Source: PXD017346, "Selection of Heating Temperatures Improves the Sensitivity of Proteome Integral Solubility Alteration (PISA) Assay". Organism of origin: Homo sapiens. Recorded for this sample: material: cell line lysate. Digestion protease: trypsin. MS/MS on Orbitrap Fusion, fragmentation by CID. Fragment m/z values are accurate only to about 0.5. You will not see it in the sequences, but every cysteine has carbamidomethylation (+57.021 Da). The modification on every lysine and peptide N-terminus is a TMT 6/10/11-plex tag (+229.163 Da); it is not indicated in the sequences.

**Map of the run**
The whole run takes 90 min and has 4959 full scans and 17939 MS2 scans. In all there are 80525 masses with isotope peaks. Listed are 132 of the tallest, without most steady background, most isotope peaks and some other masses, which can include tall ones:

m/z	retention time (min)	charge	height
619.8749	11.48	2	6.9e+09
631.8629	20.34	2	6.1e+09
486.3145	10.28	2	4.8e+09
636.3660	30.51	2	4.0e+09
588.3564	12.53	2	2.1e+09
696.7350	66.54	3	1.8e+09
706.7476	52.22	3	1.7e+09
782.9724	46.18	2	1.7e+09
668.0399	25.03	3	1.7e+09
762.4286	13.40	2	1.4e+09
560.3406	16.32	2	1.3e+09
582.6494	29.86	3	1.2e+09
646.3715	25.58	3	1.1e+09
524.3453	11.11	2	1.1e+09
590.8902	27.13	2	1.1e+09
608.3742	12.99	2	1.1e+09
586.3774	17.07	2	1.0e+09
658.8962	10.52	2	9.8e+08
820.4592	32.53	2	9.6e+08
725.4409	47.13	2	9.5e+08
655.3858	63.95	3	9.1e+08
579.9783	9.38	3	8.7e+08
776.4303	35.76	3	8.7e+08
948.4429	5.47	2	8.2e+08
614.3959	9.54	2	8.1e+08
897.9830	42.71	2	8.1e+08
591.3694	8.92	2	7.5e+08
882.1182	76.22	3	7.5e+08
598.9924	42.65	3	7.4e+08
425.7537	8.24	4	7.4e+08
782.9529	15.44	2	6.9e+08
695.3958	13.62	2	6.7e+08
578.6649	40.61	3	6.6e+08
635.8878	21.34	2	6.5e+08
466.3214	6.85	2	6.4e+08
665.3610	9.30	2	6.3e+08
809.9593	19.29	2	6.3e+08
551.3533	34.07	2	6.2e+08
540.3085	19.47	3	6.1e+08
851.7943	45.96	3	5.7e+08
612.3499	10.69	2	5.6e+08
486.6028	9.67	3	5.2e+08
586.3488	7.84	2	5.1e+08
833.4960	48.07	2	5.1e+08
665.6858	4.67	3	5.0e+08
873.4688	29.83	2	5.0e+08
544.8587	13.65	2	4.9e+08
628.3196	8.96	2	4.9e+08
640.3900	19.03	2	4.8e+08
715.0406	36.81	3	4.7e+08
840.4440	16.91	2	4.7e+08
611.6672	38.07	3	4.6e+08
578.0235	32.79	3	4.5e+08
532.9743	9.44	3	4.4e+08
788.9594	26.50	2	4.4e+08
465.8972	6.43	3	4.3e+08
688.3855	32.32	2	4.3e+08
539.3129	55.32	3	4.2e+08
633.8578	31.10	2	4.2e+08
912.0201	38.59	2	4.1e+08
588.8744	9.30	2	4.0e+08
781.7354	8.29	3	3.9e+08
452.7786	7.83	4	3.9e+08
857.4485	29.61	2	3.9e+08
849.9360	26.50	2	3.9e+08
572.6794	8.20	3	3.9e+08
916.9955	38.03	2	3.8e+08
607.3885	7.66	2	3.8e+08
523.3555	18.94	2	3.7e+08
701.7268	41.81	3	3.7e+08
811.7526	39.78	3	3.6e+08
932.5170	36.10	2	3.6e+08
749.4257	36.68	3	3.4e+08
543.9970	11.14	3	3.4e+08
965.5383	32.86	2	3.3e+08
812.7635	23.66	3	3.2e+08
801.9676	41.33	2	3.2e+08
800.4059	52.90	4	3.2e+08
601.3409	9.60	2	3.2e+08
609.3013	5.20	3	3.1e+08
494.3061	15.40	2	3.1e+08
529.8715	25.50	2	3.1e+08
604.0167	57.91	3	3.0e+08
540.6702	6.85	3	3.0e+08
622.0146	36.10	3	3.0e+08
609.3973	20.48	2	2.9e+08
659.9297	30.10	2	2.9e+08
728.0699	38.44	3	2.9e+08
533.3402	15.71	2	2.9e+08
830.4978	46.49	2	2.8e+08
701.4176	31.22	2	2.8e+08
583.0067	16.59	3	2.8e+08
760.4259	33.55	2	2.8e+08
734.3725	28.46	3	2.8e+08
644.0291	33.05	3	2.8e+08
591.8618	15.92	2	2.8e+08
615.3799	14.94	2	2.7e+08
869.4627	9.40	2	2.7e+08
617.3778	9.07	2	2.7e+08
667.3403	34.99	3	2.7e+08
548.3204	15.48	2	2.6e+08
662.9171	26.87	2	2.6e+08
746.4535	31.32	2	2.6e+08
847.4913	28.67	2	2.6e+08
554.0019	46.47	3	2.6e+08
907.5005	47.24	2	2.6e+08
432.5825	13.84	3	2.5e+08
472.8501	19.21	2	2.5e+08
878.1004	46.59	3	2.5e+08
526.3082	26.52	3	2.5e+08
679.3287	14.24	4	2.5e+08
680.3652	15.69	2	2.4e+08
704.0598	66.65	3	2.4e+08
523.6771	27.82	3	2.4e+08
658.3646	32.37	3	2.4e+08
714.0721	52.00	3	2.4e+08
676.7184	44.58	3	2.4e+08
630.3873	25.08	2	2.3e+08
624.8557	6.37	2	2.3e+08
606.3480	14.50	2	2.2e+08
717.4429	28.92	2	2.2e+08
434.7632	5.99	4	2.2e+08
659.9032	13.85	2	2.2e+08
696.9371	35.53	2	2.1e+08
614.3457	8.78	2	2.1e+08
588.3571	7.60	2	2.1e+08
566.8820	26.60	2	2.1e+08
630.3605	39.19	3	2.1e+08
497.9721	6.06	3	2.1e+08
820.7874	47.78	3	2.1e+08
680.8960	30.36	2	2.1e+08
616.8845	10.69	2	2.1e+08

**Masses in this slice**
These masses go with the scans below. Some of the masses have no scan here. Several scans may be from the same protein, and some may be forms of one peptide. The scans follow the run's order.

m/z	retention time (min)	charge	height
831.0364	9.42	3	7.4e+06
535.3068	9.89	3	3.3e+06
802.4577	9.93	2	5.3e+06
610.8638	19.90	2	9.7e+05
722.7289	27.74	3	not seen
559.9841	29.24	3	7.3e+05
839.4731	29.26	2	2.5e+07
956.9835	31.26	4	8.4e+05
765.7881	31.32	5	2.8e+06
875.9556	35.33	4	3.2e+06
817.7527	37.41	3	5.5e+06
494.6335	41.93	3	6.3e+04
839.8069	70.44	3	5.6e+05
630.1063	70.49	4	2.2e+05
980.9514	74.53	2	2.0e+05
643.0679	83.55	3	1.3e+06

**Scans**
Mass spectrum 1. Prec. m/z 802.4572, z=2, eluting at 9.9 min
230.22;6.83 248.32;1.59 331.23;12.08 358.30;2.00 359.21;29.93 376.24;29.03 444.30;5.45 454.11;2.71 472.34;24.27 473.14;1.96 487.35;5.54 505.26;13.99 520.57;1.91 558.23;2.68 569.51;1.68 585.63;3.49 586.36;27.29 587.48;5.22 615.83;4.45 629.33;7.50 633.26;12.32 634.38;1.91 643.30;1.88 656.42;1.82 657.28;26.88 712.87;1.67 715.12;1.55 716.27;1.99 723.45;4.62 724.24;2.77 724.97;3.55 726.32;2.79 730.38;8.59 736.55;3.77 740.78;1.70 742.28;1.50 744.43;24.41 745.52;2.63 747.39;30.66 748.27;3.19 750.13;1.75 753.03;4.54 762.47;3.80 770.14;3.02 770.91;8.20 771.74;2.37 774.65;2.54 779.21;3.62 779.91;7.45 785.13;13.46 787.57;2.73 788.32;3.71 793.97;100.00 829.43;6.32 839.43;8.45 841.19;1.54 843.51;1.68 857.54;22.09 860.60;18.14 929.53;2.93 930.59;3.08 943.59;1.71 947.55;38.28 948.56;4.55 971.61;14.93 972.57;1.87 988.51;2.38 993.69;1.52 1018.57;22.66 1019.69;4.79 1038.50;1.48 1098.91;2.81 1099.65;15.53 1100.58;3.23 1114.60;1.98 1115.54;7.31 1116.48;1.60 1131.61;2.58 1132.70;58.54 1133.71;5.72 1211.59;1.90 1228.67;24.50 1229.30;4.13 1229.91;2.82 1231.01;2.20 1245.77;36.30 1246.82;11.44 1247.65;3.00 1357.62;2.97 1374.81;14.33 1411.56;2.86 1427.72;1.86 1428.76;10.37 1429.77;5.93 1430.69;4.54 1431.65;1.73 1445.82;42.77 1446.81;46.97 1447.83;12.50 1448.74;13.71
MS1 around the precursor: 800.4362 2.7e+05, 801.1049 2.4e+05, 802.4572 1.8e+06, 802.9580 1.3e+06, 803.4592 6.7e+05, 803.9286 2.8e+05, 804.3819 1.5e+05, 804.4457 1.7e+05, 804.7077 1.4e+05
Putative peptide: EINASLNQEK
Confidence in the match: confident
Interpreted peaks: 1132.70: y8, 947.55: y6, 1245.77: y9, 747.39: y4, 359.21: b1, 376.24: y1, 586.36: b3, 657.28: b4, 1228.67: b9, 744.43: b5, 472.34: b2, 1018.57: y7, 857.54: b6, 860.60: y5, 1099.65: b8, 971.61: b7, 505.26: y2, 633.26: y3, 331.23: a1, 1246.82: y9 13C, 730.38: y4-NH3, 839.43: b6-H2O, 629.33: a4, 1115.54: y8-NH3, 1133.71: y8 13C, 487.35: y2-H2O, 444.30: a2, 587.48: b3 13C, 1019.69: y7 13C, 948.56: y6 13C, 1100.58: b8 13C, 748.27: y4 13C, 930.59: y6-NH3, 929.53: y6-H2O, 745.52: b5 13C, 473.14: b2 13C, 634.38: y3 13C, 972.57: b7 13C, 1116.48: y8-NH3 13C

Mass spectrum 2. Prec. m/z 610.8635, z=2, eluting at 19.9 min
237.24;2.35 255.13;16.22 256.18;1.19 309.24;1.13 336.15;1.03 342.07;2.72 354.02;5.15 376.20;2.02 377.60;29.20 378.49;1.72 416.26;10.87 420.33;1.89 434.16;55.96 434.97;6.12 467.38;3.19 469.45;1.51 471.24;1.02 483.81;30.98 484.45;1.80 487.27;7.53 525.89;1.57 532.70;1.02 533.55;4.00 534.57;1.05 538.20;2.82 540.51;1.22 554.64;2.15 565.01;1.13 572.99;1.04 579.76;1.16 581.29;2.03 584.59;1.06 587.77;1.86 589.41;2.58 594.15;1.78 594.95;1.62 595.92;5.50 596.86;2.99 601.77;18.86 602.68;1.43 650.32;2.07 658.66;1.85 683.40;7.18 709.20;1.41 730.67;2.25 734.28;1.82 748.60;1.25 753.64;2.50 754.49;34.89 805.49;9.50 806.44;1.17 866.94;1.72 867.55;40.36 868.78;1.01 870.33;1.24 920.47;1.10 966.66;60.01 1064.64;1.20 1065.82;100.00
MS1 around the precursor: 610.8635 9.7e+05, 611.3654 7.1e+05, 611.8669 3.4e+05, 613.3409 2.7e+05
Putative peptide: ADAPVALVVH
Confidence in the match: confident
Interpreted peaks: 1065.82: b9, 966.66: b8, 867.55: b7, 754.49: b6, 601.77: prec-H2O++, 255.13: y2, 416.26: b2, 805.49: y8, 487.27: b3, 683.40: b5, 467.38: y4, 237.24: y2-H2O, 806.44: y8 13C

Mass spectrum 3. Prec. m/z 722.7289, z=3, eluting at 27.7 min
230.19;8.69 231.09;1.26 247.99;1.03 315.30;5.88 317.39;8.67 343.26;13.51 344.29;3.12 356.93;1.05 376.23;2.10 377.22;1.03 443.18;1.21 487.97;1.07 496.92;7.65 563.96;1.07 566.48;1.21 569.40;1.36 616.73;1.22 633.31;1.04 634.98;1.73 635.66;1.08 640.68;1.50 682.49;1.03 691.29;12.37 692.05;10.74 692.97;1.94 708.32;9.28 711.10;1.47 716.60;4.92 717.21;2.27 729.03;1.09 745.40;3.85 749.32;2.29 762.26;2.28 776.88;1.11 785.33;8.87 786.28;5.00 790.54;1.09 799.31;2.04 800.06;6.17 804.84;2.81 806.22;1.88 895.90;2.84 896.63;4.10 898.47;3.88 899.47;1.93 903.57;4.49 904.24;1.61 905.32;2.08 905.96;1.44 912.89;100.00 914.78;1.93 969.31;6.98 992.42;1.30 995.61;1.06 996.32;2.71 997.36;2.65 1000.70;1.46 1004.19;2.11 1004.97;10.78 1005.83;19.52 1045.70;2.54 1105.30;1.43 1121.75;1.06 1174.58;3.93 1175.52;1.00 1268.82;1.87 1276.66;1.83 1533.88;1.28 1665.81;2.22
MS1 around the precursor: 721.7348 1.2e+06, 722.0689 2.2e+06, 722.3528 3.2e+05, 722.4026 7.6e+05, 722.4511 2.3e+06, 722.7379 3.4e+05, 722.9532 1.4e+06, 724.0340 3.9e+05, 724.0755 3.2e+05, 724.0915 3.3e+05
Putative peptide: LPETN(deam)LFETEETRK
Confidence in the match: confident
Interpreted peaks: 912.89: y13++, 343.26: b1, 691.29: y9++, 785.33: b5, 317.39: y3++, 496.92: y6++, 315.30: a1, 786.28: b5 13C, 903.57: y13-H2O++, 1174.58: b8, 898.47: b6, 745.40: y4-NH3, 895.90: b13++, 1045.70: b7, 749.32: y10++, 762.26: y4, 376.23: y1, 799.31: y11++, 899.47: b6 13C, 1175.52: b8 13C

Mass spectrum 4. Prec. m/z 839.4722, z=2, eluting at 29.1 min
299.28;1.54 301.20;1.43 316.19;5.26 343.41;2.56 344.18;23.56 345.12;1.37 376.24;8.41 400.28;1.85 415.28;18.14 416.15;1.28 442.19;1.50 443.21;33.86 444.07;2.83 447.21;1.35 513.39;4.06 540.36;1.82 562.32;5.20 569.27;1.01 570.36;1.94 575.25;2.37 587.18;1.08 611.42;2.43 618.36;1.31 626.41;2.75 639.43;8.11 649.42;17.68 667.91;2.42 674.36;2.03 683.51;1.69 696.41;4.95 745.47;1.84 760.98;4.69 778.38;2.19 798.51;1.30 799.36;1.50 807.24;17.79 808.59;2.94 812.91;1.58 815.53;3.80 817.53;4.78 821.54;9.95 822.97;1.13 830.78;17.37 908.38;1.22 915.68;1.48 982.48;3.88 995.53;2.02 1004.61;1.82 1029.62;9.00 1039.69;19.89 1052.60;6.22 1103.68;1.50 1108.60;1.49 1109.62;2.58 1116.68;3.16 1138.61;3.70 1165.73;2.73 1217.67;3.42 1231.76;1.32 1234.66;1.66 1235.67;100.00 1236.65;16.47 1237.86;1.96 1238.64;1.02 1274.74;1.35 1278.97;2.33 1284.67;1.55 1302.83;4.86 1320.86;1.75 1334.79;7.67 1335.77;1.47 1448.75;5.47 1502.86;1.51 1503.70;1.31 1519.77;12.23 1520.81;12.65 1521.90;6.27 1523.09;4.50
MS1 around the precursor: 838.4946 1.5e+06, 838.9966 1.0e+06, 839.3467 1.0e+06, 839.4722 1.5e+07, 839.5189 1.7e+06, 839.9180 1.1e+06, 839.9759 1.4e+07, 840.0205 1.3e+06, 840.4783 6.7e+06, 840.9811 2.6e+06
Putative peptide: NVPVGFGESWK
Confidence in the match: confident
Interpreted peaks: 1235.67: y9, 443.21: b2, 344.18: b1, 1039.69: y7, 415.28: a2, 649.42: y3, 830.78: prec-H2O++, 1236.65: y9 13C, 1029.62: b8, 376.24: y1, 639.43: b4, 1334.79: y10, 316.19: a1, 562.32: y2, 696.41: b5, 1302.83: b10, 817.53: y5-H2O, 982.48: y6, 815.53: a6, 1138.61: y8, 1217.67: y9-H2O, 1116.68: b9, 444.07: b2 13C, 611.42: a4, 667.91: y10++, 778.38: y4, 1335.77: y10 13C

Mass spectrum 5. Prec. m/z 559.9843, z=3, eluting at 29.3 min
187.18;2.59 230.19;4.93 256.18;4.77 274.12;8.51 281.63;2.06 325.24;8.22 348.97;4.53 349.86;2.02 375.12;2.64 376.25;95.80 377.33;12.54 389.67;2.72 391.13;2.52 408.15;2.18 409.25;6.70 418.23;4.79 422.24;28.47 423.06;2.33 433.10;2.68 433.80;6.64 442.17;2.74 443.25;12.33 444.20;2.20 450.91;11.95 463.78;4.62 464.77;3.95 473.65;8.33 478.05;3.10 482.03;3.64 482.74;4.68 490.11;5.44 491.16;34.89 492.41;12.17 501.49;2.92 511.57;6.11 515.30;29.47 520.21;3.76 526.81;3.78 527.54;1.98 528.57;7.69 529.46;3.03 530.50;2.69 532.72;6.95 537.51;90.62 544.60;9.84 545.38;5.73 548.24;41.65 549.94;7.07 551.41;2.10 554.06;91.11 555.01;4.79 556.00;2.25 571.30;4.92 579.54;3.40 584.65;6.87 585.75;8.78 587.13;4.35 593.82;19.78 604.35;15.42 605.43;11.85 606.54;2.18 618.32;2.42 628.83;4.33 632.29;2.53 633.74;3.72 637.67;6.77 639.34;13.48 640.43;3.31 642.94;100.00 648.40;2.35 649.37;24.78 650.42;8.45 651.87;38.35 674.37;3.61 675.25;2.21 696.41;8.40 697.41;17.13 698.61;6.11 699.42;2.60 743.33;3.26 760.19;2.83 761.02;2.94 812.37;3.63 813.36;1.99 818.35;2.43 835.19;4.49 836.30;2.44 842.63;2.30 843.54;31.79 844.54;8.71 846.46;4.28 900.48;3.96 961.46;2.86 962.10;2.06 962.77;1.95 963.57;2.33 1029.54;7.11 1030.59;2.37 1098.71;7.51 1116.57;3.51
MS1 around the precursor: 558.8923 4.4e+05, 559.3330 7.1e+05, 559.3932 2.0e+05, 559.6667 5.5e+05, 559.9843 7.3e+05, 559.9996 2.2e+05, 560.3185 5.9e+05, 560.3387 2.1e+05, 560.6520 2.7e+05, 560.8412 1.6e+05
Same neutral mass as scan 4, at another charge and at about the same time. The peaks in common include scan 4's b2, b4, b5, b8, b9, y1 and y3.
Putative peptide: NVPVGFGESWK
Confidence in the match: confident
Interpreted peaks: 642.94: b10-H2O++, 376.25: y1, 554.06: prec-H2O+++, 651.87: b10++, 843.54: b6, 515.30: b8++, 422.24: b6++, 649.37: y3, 639.34: b4, 377.33: y1 13C, 443.25: b2, 450.91: b7++, 844.54: b6 13C, 650.42: y3 13C, 696.41: b5, 325.24: y3++, 1029.54: b8, 418.23: y5++, 900.48: b7, 520.21: y7++, 1116.57: b9, 640.43: b4 13C, 618.32: y9++, 1030.59: b8 13C, 444.20: b2 13C

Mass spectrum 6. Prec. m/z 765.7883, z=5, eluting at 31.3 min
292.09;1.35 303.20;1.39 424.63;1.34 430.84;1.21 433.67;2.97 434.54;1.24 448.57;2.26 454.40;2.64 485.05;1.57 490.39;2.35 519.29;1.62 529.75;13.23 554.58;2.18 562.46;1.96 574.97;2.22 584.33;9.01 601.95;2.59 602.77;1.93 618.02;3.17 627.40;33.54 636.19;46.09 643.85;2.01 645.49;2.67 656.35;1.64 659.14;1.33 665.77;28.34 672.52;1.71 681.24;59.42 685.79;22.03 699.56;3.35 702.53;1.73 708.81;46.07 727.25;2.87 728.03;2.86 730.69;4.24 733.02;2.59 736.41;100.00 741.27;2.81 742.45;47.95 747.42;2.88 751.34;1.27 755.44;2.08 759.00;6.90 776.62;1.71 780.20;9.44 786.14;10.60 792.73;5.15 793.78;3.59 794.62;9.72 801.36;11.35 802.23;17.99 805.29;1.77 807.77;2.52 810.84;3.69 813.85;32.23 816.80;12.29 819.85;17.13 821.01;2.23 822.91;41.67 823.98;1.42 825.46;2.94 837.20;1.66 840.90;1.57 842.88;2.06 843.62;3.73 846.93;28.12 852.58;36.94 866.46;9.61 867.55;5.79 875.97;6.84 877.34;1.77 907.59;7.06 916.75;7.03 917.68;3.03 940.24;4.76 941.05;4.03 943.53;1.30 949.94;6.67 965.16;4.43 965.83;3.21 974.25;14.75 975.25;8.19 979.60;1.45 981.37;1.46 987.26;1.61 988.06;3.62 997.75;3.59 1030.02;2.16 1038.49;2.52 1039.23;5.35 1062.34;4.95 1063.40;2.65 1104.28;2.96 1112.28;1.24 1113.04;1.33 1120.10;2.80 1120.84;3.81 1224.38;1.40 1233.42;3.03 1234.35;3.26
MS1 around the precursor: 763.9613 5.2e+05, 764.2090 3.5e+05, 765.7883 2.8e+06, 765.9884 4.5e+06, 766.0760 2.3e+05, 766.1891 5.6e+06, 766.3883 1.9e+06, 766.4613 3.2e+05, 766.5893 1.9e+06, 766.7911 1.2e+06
Putative peptide: GIELAVRPHSAPEYEDETMTVYQIPIHSEQR
Confidence in the match: confident
Interpreted peaks: 681.24: b11++, 742.45: b18+++, 708.81: b17+++, 852.58: b21+++, 627.40: b15+++, 665.77: b16+++, 685.79: y11++, 819.85: b20+++, 974.25: y16++, 801.36: y13++, 786.14: b19+++, 866.46: y7, 867.55: y7 13C, 940.24: b15++, 997.75: b16++, 1120.10: y18++

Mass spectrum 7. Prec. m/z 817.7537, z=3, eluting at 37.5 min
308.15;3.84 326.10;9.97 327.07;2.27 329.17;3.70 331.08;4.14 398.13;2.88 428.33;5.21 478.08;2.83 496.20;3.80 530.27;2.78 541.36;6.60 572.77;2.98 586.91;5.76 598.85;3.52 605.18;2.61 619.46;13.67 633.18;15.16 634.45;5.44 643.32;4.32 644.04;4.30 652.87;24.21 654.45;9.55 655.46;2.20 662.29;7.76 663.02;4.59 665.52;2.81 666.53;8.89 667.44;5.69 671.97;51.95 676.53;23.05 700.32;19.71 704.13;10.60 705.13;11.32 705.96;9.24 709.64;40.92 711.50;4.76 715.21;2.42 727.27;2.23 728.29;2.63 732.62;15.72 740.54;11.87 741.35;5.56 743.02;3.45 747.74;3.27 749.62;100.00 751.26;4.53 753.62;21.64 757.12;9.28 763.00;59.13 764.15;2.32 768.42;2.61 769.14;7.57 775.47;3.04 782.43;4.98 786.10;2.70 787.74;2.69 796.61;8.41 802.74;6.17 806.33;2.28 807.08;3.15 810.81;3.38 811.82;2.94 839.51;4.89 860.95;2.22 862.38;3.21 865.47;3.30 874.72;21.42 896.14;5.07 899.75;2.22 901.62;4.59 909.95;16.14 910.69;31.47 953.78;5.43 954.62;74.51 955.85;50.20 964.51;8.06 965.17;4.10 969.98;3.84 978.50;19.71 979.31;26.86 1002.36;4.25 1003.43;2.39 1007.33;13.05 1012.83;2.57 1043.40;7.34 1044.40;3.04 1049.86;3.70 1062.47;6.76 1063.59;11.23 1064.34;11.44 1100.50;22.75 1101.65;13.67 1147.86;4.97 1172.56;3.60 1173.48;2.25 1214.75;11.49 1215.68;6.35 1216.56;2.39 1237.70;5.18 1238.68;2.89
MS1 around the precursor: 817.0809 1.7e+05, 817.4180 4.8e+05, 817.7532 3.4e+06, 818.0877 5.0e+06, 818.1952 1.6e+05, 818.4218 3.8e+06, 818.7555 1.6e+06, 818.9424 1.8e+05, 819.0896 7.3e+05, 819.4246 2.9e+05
Putative peptide: VVILGQDPYHGPNQAHGLCF
Confidence in the match: confident
Interpreted peaks: 749.62: y13++, 954.62: b7, 763.00: b19+++, 671.97: b17+++, 709.64: b18+++, 652.87: b16+++, 676.53: b10++, 1100.50: y10, 753.62: b12++, 874.72: b14++, 978.50: b16++, 909.95: b15++, 633.18: y5, 619.46: y11++, 1101.65: y10 13C, 1007.33: b17++, 1214.75: b9, 705.13: b11++, 1063.59: b18++, 326.10: y2, 654.45: b4, 1043.40: y9, 541.36: b3, 1215.68: b9 13C, 428.33: b2, 1237.70: y11, 839.51: b6, 711.50: b5, 496.20: y4, 329.17: b1, 1044.40: y9 13C, 1238.68: y11 13C, 655.46: b4 13C

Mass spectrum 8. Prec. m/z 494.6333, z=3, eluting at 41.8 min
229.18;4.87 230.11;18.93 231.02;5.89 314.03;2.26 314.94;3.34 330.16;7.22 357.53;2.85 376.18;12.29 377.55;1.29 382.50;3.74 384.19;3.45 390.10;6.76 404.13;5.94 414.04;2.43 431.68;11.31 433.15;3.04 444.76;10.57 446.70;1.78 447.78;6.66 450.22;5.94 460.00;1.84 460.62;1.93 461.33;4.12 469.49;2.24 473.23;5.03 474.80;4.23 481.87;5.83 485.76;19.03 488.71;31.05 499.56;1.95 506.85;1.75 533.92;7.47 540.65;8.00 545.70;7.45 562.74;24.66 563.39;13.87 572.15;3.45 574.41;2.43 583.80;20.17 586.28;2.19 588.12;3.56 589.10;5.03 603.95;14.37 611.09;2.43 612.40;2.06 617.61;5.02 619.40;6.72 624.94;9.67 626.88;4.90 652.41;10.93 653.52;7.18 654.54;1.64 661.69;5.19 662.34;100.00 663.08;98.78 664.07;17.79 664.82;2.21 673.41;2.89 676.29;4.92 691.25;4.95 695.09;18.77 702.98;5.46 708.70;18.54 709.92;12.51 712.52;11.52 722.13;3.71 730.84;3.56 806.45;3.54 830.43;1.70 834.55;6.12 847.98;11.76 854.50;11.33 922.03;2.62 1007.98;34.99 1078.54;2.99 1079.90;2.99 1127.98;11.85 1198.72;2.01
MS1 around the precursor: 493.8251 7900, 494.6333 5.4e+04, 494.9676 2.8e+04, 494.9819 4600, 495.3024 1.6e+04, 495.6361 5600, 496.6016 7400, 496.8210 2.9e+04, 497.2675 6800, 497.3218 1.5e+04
Putative peptide: no reliable match

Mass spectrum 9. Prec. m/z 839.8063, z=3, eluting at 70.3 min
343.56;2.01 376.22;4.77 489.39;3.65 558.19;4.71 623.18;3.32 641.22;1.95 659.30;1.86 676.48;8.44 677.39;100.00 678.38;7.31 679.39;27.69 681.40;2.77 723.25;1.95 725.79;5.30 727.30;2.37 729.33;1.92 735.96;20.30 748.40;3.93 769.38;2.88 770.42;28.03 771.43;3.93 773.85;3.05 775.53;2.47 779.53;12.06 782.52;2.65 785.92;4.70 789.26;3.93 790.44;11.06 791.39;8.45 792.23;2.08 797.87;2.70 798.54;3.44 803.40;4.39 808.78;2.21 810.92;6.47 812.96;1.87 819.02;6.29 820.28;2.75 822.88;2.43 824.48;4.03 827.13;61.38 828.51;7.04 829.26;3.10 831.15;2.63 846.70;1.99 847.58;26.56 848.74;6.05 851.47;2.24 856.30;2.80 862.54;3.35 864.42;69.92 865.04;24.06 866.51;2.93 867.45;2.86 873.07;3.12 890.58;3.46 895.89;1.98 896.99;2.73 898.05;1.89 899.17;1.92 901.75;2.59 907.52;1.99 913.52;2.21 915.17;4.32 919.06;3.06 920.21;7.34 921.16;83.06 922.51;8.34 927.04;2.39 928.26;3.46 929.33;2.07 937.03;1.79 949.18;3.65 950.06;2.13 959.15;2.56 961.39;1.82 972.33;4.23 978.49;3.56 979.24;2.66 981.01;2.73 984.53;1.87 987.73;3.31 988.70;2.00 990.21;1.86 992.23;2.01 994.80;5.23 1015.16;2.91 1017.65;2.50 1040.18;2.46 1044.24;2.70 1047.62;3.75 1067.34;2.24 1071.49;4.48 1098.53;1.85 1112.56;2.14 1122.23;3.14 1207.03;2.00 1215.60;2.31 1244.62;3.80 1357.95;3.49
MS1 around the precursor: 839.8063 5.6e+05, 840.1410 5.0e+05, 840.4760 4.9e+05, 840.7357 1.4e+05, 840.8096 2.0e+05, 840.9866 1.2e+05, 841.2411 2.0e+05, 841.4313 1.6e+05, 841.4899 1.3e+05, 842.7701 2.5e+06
Putative peptide: IPCDVTEAEIISLGLPFGK
Confidence in the match: confident
Interpreted peaks: 677.39: y4, 921.16: b15++, 864.42: b14++, 827.13: b13-H2O++, 770.42: b12-H2O++, 679.39: b10++, 847.58: y6, 735.96: b11++, 779.53: b12++, 790.44: y5, 678.38: y4 13C, 848.74: y6 13C, 376.22: y1, 1244.62: b9, 1047.62: y8

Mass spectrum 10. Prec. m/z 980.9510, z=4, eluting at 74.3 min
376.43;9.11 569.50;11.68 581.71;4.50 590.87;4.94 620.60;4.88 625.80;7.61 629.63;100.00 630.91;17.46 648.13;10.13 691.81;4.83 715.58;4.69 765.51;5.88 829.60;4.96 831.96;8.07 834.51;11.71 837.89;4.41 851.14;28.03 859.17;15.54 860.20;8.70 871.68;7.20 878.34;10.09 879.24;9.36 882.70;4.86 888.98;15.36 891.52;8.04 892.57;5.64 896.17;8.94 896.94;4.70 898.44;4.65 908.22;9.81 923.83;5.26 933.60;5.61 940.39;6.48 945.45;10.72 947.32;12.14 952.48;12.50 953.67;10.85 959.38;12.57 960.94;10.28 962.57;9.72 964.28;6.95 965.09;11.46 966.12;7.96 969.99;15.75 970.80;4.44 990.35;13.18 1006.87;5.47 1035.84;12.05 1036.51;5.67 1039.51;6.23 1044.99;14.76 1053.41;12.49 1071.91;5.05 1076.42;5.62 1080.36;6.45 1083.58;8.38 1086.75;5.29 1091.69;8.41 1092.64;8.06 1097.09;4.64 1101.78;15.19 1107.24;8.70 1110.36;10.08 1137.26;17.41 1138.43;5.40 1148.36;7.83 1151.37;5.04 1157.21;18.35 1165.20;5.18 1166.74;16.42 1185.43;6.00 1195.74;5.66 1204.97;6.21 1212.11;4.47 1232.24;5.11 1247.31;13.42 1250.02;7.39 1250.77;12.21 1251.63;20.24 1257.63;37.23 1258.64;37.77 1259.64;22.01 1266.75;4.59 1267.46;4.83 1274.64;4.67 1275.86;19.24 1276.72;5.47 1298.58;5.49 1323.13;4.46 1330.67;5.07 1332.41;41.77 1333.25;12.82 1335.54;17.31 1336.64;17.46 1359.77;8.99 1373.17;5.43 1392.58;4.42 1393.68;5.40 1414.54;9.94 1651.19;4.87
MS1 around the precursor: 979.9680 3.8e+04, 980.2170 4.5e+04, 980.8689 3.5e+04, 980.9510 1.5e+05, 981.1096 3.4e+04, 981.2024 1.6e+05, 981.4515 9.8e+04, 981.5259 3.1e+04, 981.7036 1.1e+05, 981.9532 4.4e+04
Putative peptide: AAGDDEAMFIDENFCTALEYGLPPTAGWGMGIDR with an M+1 precursor
Confidence in the match: leaning
Competing matches: AAGDDEAMFIDEN(deam)FCTALEYGLPPTAGWGMGIDR - doubtful
Interpreted peaks, assuming the first: 629.63: y12++, 1332.41: b22++, 1257.63: y12, 1275.86: b21++, 1137.26: b9, 1335.54: y24++, 859.17: b7, 1247.31: b20++, 990.35: b8, 952.48: y18++, 834.51: y7, 648.13: y6, 962.57: y9, 860.20: b7 13C, 891.52: y8, 892.57: y8 13C, 1138.43: b9 13C

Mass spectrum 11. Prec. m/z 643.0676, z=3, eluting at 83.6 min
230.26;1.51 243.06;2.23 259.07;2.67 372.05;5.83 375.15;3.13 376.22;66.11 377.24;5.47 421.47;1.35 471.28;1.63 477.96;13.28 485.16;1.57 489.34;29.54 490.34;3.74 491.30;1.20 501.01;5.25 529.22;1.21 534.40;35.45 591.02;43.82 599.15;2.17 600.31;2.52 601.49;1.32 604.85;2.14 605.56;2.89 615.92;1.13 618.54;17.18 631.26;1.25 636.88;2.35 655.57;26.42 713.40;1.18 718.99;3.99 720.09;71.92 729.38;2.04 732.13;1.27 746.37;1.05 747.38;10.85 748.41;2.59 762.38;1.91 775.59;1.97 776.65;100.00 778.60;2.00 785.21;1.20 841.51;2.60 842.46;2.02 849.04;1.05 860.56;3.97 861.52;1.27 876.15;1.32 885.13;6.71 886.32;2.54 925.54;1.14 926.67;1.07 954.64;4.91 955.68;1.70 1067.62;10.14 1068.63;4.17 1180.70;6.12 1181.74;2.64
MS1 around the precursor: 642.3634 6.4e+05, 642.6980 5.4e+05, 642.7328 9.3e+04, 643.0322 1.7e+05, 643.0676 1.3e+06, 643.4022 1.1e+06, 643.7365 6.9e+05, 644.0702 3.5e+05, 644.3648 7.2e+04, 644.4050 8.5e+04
Putative peptide: LAGELQLLLEEIK
Confidence in the match: confident
Interpreted peaks: 776.65: b12++, 720.09: b11++, 376.22: y1, 591.02: b9++, 534.40: b8++, 489.34: y2, 655.57: b10++ or y9-H2O++, 618.54: y3, 477.96: b7++, 747.38: y4, 1067.62: b8, 1180.70: b9, 377.24: y1 13C, 954.64: b7, 860.56: y5, 490.34: y2 13C, 1181.74: b9 13C, 841.51: b6, 600.31: b4, 955.68: b7 13C, 601.49: b4 13C, 861.52: y5 13C

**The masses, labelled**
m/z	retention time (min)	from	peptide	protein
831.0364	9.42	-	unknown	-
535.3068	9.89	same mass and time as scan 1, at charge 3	EINASLNQEK	CENPF
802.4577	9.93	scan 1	EINASLNQEK	CENPF
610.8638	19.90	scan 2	ADAPVALVVH	ELAC2
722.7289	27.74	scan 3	LPETN(deam)LFETEETRK	KARS1
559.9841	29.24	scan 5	NVPVGFGESWK	UNG (or a close relative)
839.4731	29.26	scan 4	NVPVGFGESWK	UNG (or a close relative)
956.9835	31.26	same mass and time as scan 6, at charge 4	GIELAVRPHSAPEYEDETMTVYQIPIHSEQR	ELAC2
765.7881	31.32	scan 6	GIELAVRPHSAPEYEDETMTVYQIPIHSEQR	ELAC2
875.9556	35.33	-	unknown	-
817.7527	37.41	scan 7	VVILGQDPYHGPNQAHGLCF	UNG (or a close relative)
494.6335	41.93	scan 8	unknown	-
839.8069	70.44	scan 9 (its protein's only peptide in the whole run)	IPCDVTEAEIISLGLPFGK	PTBP3 (rests on one peptide)
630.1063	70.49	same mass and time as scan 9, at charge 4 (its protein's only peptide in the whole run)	IPCDVTEAEIISLGLPFGK	PTBP3 (rests on one peptide)
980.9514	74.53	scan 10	AAGDDEAMFIDENFCTALEYGLPPTAGWGMGIDR with an M+1 precursor (uncertain)	KARS1
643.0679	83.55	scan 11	LAGELQLLLEEIK	CENPF

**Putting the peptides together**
- Scans 1 and 11: 2 peptides of Centromere protein F (CENPF, P49454). These scans cover residues 981-990 and 2646-2658 of its 3114 residues.
- Scans 2 and 6: 2 peptides of Zinc phosphodiesterase ELAC protein 2 (ELAC2, Q9BQ52). These scans cover residues 160-190 and 333-342 of its 826 residues.
- Scans 3 and 10: 2 peptides of Lysine--tRNA ligase (KARS1, Q15046). These scans cover residues 408-421 and 520-553 of its 597 residues.
- Scans 4, 5 and 7: 2 peptides of Isoform 1 of Uracil-DNA glycosylase (UNG, P13051-2). These scans cover residues 80-90 and 139-158 of its 304 residues. Each could also come from a close relative.